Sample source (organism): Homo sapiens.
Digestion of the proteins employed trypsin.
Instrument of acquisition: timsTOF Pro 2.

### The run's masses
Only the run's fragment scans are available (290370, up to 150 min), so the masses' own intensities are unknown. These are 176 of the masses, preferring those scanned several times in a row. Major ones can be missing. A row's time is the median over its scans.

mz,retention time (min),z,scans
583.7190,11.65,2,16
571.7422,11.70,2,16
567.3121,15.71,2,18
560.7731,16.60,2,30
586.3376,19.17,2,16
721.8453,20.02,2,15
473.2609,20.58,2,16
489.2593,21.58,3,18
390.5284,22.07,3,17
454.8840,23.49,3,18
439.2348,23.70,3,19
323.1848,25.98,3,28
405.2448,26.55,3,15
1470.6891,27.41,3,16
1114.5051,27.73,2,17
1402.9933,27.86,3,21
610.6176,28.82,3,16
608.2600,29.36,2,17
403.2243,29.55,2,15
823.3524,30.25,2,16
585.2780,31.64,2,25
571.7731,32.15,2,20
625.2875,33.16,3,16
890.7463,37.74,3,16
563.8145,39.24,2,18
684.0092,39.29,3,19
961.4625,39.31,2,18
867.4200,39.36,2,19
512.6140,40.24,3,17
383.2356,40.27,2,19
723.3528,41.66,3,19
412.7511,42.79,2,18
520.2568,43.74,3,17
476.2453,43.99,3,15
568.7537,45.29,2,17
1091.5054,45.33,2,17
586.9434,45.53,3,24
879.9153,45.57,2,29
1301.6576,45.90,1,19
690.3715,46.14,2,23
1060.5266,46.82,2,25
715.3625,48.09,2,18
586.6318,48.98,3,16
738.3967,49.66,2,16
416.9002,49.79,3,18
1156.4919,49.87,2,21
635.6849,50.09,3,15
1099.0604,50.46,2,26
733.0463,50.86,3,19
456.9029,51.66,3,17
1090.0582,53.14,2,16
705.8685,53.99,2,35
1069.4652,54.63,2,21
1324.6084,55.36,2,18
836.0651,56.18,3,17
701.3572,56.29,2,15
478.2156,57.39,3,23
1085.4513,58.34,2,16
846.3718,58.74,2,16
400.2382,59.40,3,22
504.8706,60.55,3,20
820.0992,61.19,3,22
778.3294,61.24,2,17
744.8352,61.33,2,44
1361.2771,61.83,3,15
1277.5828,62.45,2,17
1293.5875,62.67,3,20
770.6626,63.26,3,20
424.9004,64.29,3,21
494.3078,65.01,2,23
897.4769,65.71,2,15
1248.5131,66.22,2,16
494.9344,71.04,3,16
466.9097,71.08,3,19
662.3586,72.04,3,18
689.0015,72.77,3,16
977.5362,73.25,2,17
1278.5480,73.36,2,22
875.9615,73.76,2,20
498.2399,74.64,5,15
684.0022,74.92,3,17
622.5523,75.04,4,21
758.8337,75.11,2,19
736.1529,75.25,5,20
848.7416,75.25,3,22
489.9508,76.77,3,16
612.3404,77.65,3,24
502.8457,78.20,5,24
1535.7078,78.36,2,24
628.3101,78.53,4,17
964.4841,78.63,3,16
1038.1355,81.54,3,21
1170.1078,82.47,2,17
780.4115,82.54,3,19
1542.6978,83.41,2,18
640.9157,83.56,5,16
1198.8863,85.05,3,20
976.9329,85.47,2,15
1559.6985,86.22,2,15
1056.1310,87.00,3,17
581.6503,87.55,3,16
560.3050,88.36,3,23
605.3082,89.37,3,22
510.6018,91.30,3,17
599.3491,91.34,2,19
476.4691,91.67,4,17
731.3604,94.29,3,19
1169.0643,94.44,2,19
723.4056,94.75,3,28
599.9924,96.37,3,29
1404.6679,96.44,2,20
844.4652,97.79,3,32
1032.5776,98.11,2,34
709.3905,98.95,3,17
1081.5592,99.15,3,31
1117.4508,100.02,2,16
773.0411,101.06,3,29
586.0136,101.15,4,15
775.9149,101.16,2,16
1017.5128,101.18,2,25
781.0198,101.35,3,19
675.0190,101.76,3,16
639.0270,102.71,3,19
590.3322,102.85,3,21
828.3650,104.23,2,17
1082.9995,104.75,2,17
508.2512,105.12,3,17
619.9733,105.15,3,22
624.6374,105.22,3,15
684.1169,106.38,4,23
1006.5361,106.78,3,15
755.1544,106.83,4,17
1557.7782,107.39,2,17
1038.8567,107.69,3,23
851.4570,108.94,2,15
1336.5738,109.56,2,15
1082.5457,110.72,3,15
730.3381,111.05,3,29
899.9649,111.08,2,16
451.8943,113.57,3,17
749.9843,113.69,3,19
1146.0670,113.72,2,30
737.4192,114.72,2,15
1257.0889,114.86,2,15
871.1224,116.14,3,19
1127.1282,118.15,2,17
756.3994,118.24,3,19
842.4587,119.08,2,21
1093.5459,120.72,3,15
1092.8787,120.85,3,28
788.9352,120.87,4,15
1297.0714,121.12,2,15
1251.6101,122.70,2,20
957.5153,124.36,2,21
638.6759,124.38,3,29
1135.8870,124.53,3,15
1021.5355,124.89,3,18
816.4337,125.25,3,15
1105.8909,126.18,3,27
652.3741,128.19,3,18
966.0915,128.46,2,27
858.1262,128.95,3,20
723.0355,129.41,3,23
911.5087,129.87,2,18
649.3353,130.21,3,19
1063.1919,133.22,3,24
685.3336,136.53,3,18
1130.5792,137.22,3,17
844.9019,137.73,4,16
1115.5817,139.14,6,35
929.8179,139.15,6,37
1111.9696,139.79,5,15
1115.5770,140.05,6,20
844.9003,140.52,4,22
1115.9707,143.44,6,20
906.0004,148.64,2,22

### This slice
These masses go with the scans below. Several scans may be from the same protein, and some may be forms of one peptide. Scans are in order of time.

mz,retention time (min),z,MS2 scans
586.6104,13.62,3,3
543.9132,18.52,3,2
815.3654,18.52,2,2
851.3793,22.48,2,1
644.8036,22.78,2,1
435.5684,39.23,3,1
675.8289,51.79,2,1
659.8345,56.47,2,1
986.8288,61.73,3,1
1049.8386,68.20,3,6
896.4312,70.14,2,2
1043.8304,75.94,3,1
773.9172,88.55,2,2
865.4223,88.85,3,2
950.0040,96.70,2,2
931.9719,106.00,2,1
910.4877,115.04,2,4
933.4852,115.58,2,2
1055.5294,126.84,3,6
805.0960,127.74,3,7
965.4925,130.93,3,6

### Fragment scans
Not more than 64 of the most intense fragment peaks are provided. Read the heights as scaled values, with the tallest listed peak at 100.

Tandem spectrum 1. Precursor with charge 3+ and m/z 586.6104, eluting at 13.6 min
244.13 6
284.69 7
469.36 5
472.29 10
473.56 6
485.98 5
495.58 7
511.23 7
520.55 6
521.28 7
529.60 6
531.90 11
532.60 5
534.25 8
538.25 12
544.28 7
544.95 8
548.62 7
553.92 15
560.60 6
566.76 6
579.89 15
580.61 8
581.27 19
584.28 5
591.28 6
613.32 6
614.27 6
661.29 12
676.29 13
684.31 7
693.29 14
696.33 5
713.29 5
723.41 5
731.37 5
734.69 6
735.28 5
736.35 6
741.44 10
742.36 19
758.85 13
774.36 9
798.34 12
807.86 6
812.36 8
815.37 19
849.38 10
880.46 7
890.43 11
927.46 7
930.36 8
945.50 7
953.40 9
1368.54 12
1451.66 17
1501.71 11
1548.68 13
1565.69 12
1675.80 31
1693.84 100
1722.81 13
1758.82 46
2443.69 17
What each peak is:
521.28 → y4
580.61 → precursor-H2O+++
684.31 → y5
723.41 → b6-H2O
741.44 → b6
815.37 → y13++
930.36 → y7
Potential peptides:
#1 KNKEQLSDMM(+31.99)M(+15.99)INK: 35%
#2 something unlisted: 65%
Protein: Ras GTPase-activating-like protein IQGAP1 (IQGAP1, P46940), if the peptide is right

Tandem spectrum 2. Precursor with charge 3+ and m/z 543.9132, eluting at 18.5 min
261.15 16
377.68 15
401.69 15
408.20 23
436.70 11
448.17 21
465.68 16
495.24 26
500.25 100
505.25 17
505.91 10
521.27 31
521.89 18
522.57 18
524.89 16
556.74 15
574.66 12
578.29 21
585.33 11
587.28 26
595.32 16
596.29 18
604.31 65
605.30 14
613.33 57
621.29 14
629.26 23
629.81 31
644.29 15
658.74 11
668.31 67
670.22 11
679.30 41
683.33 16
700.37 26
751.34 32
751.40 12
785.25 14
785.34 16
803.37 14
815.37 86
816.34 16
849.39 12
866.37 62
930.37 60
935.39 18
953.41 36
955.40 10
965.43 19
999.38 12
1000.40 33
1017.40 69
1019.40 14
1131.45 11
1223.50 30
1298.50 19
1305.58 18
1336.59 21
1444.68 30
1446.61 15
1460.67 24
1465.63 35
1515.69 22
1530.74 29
What each peak is:
261.15 → y2
408.20 → b7++
500.25 → b4
556.74 → y9-H2O++
585.33 → a5
595.32 → b5-H2O
613.33 → b5
668.31 → y5
683.33 → b6-NH3
700.37 → b6
751.34 → y6-CH4SO
815.37 → precursor++
866.37 → y7-CH4SO
930.37 → y7
999.38 → y8-H2O
1017.40 → y8
1305.58 → b11-CH4SO
1465.63 → b12-H2O
1515.69 → y12
Potential peptides:
#1 NKEQLSDM(+15.99)MM(+31.99)INK: 45%
#2 NKEQLSDM(+15.99)M(+31.99)MINK: 40%
Protein: Ras GTPase-activating-like protein IQGAP1 (IQGAP1, P46940)

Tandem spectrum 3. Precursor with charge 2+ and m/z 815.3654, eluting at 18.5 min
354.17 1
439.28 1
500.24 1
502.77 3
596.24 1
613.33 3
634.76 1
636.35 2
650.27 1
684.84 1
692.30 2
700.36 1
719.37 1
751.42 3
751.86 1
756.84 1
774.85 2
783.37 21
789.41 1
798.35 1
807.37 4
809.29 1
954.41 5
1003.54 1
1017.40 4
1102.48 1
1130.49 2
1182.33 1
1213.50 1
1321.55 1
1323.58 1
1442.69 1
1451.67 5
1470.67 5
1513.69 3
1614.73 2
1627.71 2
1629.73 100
What each peak is:
354.17 → b3-H2O
500.24 → b4
613.33 → b5
700.36 → b6
783.37 → precursor-CH4SO++
798.35 → b7-NH3
1017.40 → y8
1130.49 → y9
1323.58 → y11-CH4SO
1451.67 → y12-CH4SO
Potential peptides:
#1 NKEQLSDM(+15.99)MM(+31.99)INK: 15%
#2 NKEQLSDM(+15.99)M(+31.99)MINK: 15%
#3 NKEQLSDMM(+31.99)M(+15.99)INK: 10%
#4 something unlisted: 60%
Protein: Ras GTPase-activating-like protein IQGAP1 (IQGAP1, P46940), if the peptide is right

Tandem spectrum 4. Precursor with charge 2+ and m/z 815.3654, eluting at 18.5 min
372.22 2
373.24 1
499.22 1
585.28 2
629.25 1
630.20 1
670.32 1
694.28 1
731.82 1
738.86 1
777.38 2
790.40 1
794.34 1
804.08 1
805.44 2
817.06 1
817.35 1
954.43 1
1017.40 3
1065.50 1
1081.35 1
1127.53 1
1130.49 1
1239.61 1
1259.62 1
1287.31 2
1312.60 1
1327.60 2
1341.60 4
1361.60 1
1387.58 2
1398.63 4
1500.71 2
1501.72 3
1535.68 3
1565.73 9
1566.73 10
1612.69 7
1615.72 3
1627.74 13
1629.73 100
What each peak is: no assignments
Potential peptides: no peptide assigned

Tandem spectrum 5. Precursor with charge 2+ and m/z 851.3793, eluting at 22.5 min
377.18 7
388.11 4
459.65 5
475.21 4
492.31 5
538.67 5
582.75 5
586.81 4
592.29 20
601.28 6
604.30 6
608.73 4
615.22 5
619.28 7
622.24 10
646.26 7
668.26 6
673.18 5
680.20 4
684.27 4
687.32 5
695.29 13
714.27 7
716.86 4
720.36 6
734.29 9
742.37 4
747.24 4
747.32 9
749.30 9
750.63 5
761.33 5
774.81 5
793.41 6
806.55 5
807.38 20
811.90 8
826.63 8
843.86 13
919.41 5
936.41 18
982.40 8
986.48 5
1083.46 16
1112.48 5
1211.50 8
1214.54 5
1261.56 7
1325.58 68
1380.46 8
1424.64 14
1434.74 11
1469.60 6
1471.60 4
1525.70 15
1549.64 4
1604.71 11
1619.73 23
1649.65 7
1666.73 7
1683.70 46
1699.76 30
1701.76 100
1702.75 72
What each peak is:
377.18 → b3
592.29 → y6
601.28 → b5-H2O
619.28 → b5
720.36 → y7
749.30 → b6-NH3
807.38 → y8
919.41 → y9-NH3
936.41 → y9
982.40 → b8
1083.46 → y10
1211.50 → b10
1261.56 → y12-CH4SO
1325.58 → y12
1424.64 → y13
Potential peptides:
#1 SW(+3.99)VNQM(+15.99)ESQTGEASK: 90%
Protein: Ras GTPase-activating-like protein IQGAP1 (IQGAP1, P46940)

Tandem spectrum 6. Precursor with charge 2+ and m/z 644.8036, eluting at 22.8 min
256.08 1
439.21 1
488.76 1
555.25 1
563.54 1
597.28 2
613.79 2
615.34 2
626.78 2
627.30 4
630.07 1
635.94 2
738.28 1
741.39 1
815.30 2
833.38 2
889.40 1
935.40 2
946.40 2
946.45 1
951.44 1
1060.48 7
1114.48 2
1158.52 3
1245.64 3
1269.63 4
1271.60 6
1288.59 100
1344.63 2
What each peak is:
946.45 → y7
1060.48 → y8
1114.48 → b9
Potential peptides:
#1 LDNNWGREER: 90%
Protein: Galectin-3 (LGALS3, P17931)

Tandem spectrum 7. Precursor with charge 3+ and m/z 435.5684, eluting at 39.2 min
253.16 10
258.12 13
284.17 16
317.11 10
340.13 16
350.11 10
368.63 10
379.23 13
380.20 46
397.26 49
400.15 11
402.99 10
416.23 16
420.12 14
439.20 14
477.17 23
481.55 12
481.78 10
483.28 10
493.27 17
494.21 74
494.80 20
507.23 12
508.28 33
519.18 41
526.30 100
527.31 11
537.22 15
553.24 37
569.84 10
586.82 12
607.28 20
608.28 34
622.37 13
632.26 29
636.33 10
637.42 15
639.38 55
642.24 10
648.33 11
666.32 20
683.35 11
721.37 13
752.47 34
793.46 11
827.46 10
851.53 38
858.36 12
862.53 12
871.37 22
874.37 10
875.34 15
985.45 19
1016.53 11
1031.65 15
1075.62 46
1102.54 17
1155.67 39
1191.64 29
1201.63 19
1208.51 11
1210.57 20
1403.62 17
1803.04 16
What each peak is:
284.17 → y2
317.11 → b3
397.26 → y3
493.27 → internal IELH
494.80 → y8++
508.28 → y4-H2O
526.30 → y4
553.24 → b5
586.82 → y10-H2O++
639.38 → y5
666.32 → b6
752.47 → y6
851.53 → y7
1075.62 → y9
Potential peptides:
#1 NDSHVLIELHK: 99%
Protein: Cdc42-interacting protein 4 (TRIP10, Q15642)

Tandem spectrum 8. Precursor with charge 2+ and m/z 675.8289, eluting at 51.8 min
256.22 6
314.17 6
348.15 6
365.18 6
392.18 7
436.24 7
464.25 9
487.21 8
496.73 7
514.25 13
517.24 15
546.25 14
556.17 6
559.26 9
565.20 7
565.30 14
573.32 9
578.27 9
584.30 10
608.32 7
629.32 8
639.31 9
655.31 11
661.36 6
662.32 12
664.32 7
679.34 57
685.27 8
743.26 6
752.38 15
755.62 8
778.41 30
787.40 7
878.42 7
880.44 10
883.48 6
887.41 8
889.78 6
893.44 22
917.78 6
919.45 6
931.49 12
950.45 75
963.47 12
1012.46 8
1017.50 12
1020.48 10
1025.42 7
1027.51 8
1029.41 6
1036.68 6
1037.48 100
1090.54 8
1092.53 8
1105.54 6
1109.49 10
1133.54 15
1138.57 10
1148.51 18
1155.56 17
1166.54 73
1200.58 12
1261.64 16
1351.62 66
What each peak is:
314.17 → b3
348.15 → y2-NH3
365.18 → y2
464.25 → y3
565.30 → y4
662.32 → y5-NH3
679.34 → y5
778.41 → y6
887.41 → b9
893.44 → y7
950.45 → y8
1020.48 → y9-NH3
1037.48 → y9
1148.51 → y10-H2O
1166.54 → y10
Potential peptides:
#1 ALESGDVNTVW(+31.99)K: 90%
Protein: Ras GTPase-activating-like protein IQGAP1 (IQGAP1, P46940)

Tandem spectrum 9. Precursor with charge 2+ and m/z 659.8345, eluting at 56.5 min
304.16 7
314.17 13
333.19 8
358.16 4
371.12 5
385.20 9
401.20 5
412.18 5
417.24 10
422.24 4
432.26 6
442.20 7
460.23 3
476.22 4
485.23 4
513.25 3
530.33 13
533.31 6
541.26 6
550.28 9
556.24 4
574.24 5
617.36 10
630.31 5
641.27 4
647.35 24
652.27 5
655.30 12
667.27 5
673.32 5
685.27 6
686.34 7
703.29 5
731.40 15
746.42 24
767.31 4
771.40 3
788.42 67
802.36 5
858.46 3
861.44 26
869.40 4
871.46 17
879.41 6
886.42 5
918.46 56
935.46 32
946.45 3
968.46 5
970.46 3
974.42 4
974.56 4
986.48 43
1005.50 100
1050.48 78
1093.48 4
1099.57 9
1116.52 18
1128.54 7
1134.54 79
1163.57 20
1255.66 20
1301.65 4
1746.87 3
Relative to scan 8, the neutral mass is about 31.99 Da lighter. The peaks in common include scan 8's b3. Moved by the same mass: scan 8's y2 to 333.19, y3 to 432.26, y4 to 533.31, y5 to 647.35, y6 to 746.42.
What each peak is:
314.17 → b3
333.19 → y2
401.20 → b4
432.26 → y3
533.31 → y4
647.35 → y5
746.42 → y6
861.44 → y7
869.40 → b9-H2O
918.46 → y8
968.46 → b10-H2O
986.48 → b10
1005.50 → y9
1116.52 → y10-H2O
1134.54 → y10
Potential peptides:
#1 ALESGDVNTVWK: 99%
Protein: Ras GTPase-activating-like protein IQGAP1 (IQGAP1, P46940)
Further peaks fit a co-eluting peptide: GVIDM(+15.99)GNSLIER (2+), giving b4 385.20, y3 417.24, y5 617.36, y6 731.40, y7 788.42, y8 935.46, y9 1050.48, y10 1163.57

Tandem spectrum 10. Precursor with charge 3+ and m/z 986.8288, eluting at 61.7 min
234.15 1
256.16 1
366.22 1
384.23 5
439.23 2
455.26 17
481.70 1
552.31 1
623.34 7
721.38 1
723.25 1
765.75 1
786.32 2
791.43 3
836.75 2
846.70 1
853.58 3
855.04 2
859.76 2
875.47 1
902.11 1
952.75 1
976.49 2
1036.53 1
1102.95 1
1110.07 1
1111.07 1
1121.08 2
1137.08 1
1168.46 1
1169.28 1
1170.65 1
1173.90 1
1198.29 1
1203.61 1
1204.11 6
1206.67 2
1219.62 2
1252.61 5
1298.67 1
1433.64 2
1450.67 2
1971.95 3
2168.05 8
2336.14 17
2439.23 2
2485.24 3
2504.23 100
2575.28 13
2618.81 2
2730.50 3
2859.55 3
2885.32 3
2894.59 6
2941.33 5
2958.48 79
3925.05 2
What each peak is:
256.16 → b3
384.23 → b5
455.26 → b6
1036.53 → b22++
1252.61 → y25++
2485.24 → b27
2504.23 → y25
2575.28 → y26
2958.48 → precursor
Potential peptides:
#1 ALAAGADSPKTEEARPSPAPGPGTPTGTPTR: 60%
#2 something unlisted: 40%
Protein: TBC1 domain family member 10B (TBC1D10B, Q4KMP7), if the peptide is right

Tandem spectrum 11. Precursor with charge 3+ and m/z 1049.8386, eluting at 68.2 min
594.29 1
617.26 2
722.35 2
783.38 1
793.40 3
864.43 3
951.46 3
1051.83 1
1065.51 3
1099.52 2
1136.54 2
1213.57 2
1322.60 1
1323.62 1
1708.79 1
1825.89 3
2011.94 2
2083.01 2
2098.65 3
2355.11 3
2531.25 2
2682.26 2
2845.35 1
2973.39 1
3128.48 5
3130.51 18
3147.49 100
What each peak is:
594.29 → y4
617.26 → b6
722.35 → y5
783.38 → y15++
793.40 → y6
864.43 → y7
951.46 → y8
1065.51 → y9
1136.54 → y10
1213.57 → b24++
1322.60 → y12
1323.62 → y24++
1708.79 → b16-H2O
1825.89 → b17
2011.94 → b19
2083.01 → b20
2355.11 → b23
2531.25 → y23
2682.26 → b26
2845.35 → b27
2973.39 → b28
3147.49 → precursor
Potential peptides:
#1 QSGQTDPLQKEELQSGVDAANSAAQQYQR: 99%
Protein: Ras GTPase-activating-like protein IQGAP1 (IQGAP1, P46940)

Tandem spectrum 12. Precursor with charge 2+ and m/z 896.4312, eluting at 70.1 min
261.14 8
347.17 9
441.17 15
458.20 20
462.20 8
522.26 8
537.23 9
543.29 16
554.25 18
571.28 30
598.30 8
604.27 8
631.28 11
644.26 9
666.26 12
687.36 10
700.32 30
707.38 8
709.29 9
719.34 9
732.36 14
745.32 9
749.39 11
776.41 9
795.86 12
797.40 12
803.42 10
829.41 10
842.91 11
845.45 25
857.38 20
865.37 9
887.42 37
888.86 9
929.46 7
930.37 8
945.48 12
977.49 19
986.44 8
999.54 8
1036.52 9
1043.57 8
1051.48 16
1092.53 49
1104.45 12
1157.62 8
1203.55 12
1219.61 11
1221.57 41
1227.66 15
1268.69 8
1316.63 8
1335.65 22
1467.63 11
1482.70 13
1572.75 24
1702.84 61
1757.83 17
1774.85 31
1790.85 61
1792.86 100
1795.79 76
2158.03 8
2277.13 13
What each peak is:
441.17 → b4-NH3
458.20 → b4
522.26 → y4
543.29 → a5
554.25 → b5-NH3
571.28 → b5
700.32 → b6
732.36 → y6-NH3
749.39 → y6
845.45 → y7-NH3
887.42 → precursor-H2O++
930.37 → b8
977.49 → y8
1092.53 → y9
1203.55 → y10-H2O
1221.57 → y10
1316.63 → y11-H2O
1572.75 → y13-H2O
Potential peptides:
#1 SNQQLEN(+0.98)DLNLM(+15.99)DIK: 99%
Protein: Ras GTPase-activating-like protein IQGAP1 (IQGAP1, P46940)

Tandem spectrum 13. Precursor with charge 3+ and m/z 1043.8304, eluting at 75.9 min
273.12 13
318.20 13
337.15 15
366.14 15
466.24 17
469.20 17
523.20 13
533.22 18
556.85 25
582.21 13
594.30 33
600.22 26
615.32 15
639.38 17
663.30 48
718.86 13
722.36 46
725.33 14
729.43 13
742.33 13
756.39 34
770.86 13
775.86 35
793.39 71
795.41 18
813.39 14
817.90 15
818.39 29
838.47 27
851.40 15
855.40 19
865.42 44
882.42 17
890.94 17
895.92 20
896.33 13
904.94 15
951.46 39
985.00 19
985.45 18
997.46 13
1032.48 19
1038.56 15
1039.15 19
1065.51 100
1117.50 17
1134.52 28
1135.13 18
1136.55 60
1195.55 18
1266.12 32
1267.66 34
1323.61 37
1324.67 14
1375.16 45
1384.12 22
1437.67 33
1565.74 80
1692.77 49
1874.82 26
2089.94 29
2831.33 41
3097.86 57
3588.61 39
What each peak is:
273.12 → internal QSG
366.14 → b4-NH3
466.24 → y3
582.21 → b6-NH3
594.30 → y4
718.86 → b13++
722.36 → y5
793.39 → y6
817.90 → b15-NH3++
895.92 → b17-NH3++
951.46 → y8
1065.51 → y9
1136.55 → y10
1195.55 → b24-H2O++
1266.12 → y23++
1323.61 → b12
1565.74 → y15
Potential peptides:
#1 QS(-18.01)GQTDPLQKEELQSGVDAANSAAQQYQR: 20%
#2 QSGQT(-18.01)DPLQKEELQSGVDAANSAAQQYQR: 10%
#3 QSGQTD(-18.01)PLQKEELQSGVDAANSAAQQYQR: 5%
#4 something unlisted: 65%
Protein: Ras GTPase-activating-like protein IQGAP1 (IQGAP1, P46940), if the peptide is right

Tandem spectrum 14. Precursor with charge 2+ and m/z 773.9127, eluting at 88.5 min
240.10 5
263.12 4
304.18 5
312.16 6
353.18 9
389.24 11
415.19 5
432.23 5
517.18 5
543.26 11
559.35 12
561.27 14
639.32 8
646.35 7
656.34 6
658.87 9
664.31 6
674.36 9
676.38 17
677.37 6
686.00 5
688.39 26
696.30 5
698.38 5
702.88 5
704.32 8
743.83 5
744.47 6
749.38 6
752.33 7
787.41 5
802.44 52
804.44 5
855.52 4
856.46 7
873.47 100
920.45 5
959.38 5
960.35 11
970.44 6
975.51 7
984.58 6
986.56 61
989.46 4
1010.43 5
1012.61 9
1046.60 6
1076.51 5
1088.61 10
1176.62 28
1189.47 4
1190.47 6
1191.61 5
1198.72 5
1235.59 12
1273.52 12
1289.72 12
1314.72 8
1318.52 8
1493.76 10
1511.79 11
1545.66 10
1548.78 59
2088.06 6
What each peak is:
353.18 → b3-H2O
389.24 → y3
543.26 → b4-H2O
559.35 → y5
561.27 → b4
646.35 → a5
656.34 → b5-H2O
674.36 → b5
688.39 → y6
802.44 → y7
856.46 → y8-NH3
873.47 → y8
970.44 → b8-H2O
986.56 → y9
1176.62 → y10
1289.72 → y11
Potential peptides:
#1 EQLW(+3.99)LANEGLITR: 90%
Protein: Ras GTPase-activating-like protein IQGAP1 (IQGAP1, P46940)

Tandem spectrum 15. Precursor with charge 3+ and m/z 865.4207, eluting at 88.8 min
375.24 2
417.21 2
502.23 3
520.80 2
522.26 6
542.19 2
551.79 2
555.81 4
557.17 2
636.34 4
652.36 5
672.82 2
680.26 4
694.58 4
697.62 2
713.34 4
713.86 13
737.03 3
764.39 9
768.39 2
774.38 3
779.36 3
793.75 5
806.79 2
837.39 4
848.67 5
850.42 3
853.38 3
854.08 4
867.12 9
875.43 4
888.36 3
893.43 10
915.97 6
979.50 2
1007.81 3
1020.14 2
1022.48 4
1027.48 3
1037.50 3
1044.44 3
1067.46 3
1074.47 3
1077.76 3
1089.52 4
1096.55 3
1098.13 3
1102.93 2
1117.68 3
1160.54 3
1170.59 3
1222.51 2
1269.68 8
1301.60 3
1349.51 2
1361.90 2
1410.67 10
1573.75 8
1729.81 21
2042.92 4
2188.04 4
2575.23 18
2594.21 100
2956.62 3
What each peak is:
375.24 → b3
502.23 → y8-H2O++
522.26 → y4
713.86 → b12++
764.39 → y6
875.43 → y7-H2O
893.43 → y7
1573.75 → b13
2188.04 → b18
Potential peptides:
#1 KFVHLLDQSDQDFQEELDLM(+15.99)K: 90%
Protein: Ras GTPase-activating-like protein IQGAP1 (IQGAP1, P46940)

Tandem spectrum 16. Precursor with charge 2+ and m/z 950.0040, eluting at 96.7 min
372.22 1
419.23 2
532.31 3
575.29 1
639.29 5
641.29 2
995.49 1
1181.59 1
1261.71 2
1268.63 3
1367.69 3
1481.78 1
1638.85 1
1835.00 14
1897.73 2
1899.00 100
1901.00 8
What each peak is:
419.23 → b4
532.31 → b5
575.29 → y5-CH4SO
639.29 → y5
995.49 → y8
1181.59 → y10
1268.63 → y11
1367.69 → y12
1638.85 → y15
1899.00 → precursor
Potential peptides:
#1 FLSAIVSSVDKIPYGM(+15.99)R: 90%
Protein: Ras GTPase-activating-like protein IQGAP1 (IQGAP1, P46940)

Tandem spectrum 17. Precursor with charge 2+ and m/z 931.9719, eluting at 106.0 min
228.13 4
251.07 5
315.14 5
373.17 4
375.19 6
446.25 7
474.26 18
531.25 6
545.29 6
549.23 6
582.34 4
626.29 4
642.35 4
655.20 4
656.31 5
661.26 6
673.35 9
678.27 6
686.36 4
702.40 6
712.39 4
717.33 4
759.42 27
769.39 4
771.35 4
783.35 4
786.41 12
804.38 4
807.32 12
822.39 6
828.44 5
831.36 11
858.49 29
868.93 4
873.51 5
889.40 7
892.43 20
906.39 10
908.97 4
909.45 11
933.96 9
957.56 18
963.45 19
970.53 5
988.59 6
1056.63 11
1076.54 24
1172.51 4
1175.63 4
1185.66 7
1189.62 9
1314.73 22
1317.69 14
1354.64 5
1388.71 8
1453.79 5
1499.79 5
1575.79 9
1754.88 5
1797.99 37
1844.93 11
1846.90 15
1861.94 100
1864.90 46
What each peak is:
251.07 → b2
549.23 → b5
661.26 → b6-NH3
678.27 → b6
702.40 → y6
759.42 → y7
807.32 → b7
858.49 → y8
906.39 → b8
957.56 → y9
1056.63 → y10
1185.66 → y11
1314.73 → y12
1499.79 → y14
Potential peptides:
#1 M(+31.99)SINAEEVVVGDLVEVK: 85%
#2 something unlisted: 15%
Protein: Sodium/potassium-transporting ATPase subunit alpha-1 (ATP1A1, P05023)

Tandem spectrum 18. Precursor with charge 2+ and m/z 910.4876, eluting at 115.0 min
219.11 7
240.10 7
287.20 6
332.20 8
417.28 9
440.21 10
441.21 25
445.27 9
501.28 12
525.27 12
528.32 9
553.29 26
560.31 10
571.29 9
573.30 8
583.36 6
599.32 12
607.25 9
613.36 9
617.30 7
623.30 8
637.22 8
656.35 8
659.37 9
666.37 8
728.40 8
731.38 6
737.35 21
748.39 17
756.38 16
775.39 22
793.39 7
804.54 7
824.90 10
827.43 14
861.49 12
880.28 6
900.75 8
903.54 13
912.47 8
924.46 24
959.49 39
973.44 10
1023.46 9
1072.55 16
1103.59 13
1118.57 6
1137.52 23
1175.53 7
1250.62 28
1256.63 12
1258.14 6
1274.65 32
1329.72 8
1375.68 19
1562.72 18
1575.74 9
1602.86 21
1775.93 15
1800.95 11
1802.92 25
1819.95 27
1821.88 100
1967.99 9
What each peak is:
219.11 → b2
332.20 → b3
528.32 → b5-H2O
560.31 → y5
659.37 → y6
748.39 → b6
756.38 → y7-NH3
861.49 → b7
959.49 → y9
1072.55 → y10
1256.63 → y11-H2O
1274.65 → y11
1375.68 → y12
1819.95 → precursor
Potential peptides:
#1 FALITW(+15.99)IGENVSGLQR: 90%
Protein: Coactosin-like protein (COTL1, Q14019)

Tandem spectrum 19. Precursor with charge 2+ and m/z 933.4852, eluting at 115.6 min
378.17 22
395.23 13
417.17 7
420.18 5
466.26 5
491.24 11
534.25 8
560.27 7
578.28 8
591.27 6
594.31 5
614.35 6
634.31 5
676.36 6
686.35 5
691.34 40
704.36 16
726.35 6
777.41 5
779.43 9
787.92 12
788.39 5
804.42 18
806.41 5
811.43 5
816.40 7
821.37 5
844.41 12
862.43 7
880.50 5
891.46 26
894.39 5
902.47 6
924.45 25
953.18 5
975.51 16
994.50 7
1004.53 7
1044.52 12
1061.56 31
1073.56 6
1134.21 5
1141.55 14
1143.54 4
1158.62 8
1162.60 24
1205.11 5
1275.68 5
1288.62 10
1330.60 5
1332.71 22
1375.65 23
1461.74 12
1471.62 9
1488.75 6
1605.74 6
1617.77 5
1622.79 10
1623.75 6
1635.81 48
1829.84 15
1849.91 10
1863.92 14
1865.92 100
What each peak is:
534.25 → b4
591.27 → b5
634.31 → y5
686.35 → b6-H2O
691.34 → y6
704.36 → b6
787.92 → y15++
804.42 → y7
844.41 → b8-H2O
862.43 → b8
891.46 → y8
975.51 → b9
1004.53 → y9
1044.52 → b10-H2O
1061.56 → y10
1162.60 → y11
1275.68 → y12
1332.71 → y13
1461.74 → y14
Potential peptides:
#1 TW(+3.99)IEGLTGLSIGPDFQK: 85%
#2 something unlisted: 15%
Protein: Calponin-2 (CNN2, Q99439)

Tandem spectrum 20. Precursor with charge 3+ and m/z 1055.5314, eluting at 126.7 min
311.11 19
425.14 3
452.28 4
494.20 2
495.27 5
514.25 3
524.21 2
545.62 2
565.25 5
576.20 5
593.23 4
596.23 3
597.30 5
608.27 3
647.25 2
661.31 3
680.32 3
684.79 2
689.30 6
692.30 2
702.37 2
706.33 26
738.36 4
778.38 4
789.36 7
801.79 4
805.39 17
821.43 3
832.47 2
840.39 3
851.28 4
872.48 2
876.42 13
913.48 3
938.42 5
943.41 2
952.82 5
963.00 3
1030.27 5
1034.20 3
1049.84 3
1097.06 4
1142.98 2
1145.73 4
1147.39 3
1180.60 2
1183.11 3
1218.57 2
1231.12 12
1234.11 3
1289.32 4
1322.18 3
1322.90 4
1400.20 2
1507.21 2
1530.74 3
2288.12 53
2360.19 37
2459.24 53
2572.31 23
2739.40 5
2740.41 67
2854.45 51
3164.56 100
What each peak is:
311.11 → b2
425.14 → b3
576.20 → b5-NH3
593.23 → b5
689.30 → b6-NH3
706.33 → b6
805.39 → b7
876.42 → b8
1049.84 → precursor-NH3+++
1180.60 → y22++
1322.18 → y25++
2360.19 → y22
2459.24 → y23
2572.31 → y24
2740.41 → y26
2854.45 → y27
3164.56 → precursor
Potential peptides:
#1 YM(+15.99)NPAIVAPDAFDIIDLSAGGQLTTDQRR: 90%
Protein: Ras GTPase-activating-like protein IQGAP1 (IQGAP1, P46940)

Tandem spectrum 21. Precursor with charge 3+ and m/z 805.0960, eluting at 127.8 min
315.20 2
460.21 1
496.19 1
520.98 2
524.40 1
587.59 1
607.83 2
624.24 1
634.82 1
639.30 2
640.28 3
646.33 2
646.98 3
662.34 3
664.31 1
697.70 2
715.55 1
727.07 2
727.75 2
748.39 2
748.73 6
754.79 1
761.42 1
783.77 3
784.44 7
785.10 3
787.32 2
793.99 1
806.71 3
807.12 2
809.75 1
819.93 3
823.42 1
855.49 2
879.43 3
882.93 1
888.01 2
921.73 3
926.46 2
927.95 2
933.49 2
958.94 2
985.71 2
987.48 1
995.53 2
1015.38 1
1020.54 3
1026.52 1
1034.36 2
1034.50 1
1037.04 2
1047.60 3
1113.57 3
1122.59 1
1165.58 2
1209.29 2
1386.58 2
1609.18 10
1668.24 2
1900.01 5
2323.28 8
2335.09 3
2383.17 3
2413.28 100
What each peak is:
607.83 → b12-H2O++
634.82 → y11++
662.34 → b6
783.77 → precursor-CH4SO+++
819.93 → y15++
888.01 → b17++
933.49 → b9
1113.57 → y20-NH3++
2413.28 → precursor
Potential peptides:
#1 AVTDKFLSAIVSSVDKIPYGM(+15.99)R: 60%
#2 something unlisted: 40%
Protein: Ras GTPase-activating-like protein IQGAP1 (IQGAP1, P46940), if the peptide is right

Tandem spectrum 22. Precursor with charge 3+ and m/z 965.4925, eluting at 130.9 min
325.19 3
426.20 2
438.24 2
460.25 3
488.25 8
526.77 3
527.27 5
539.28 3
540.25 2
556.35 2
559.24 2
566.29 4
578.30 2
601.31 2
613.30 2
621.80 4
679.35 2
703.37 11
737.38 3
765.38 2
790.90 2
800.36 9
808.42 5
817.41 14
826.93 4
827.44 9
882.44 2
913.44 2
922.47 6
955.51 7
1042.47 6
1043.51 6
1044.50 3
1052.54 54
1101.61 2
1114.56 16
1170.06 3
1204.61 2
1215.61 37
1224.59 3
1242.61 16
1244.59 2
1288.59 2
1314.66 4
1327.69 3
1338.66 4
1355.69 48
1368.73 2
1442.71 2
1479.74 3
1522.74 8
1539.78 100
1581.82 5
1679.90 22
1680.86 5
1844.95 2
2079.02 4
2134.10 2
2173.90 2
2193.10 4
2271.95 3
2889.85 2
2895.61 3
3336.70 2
What each peak is:
325.19 → internal PQV
426.20 → internal PEAQ
438.24 → y3
488.25 → internal PQVY
526.77 → y9++
539.28 → internal PEAQL
703.37 → b6
737.38 → y6
808.42 → y7
817.41 → b7
826.93 → y14++
882.44 → y15-NH3++
1043.51 → b9
1052.54 → y9
1114.56 → b10
1170.06 → y20++
1215.61 → y10
1224.59 → b11-H2O
1242.61 → b11
1314.66 → y11
1327.69 → a12
1338.66 → b12-NH3
1355.69 → b12
1442.71 → y12
1522.74 → y13-NH3
1539.78 → y13
1679.90 → b15
Potential peptides:
#1 TVLELM(+15.99)NPEAQLPQVYPFAADLYQK: 99%
Protein: Ras GTPase-activating-like protein IQGAP1 (IQGAP1, P46940)

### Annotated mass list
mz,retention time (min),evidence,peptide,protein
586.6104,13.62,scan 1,KNKEQLSDMM(+31.99)M(+15.99)INK (only a guess),"IQGAP1, if the peptide is right"
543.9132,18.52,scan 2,NKEQLSDM(+15.99)MM(+31.99)INK (site uncertain),IQGAP1
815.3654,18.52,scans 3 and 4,NKEQLSDM(+15.99)MM(+31.99)INK (only a guess),"IQGAP1, if the peptide is right"
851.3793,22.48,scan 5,SW(+3.99)VNQM(+15.99)ESQTGEASK,IQGAP1
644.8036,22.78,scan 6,LDNNWGREER,LGALS3
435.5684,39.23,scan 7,NDSHVLIELHK,TRIP10
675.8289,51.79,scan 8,ALESGDVNTVW(+31.99)K,IQGAP1
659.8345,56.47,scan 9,ALESGDVNTVWK,IQGAP1
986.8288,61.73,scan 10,ALAAGADSPKTEEARPSPAPGPGTPTGTPTR (uncertain),"TBC1D10B, if the peptide is right"
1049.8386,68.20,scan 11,QSGQTDPLQKEELQSGVDAANSAAQQYQR,IQGAP1
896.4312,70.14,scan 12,SNQQLEN(+0.98)DLNLM(+15.99)DIK,IQGAP1
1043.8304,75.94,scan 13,QS(-18.01)GQTDPLQKEELQSGVDAANSAAQQYQR (only a guess),"IQGAP1, if the peptide is right"
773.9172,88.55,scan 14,EQLW(+3.99)LANEGLITR,IQGAP1
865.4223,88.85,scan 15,KFVHLLDQSDQDFQEELDLM(+15.99)K,IQGAP1
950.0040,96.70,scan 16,FLSAIVSSVDKIPYGM(+15.99)R,IQGAP1
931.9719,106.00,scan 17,M(+31.99)SINAEEVVVGDLVEVK,ATP1A1
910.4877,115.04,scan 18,FALITW(+15.99)IGENVSGLQR,COTL1
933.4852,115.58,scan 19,TW(+3.99)IEGLTGLSIGPDFQK,CNN2
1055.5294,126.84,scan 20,YM(+15.99)NPAIVAPDAFDIIDLSAGGQLTTDQRR,IQGAP1
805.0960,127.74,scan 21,AVTDKFLSAIVSSVDKIPYGM(+15.99)R (uncertain),"IQGAP1, if the peptide is right"
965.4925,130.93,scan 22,TVLELM(+15.99)NPEAQLPQVYPFAADLYQK,IQGAP1

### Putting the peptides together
- Scans 2, 5, 8, 9, 11, 12, 14, 15, 16, 20 and 22: 10 peptides of Ras GTPase-activating-like protein IQGAP1 (IQGAP1, P46940). These scans cover residues 359-387, 407-431, 466-477, 739-751, 871-891, 902-916, 941-953, 1097-1111, 1145-1161 and 1195-1223 of its 1657 residues. Scans 1, 3, 13 and 21 may belong here too.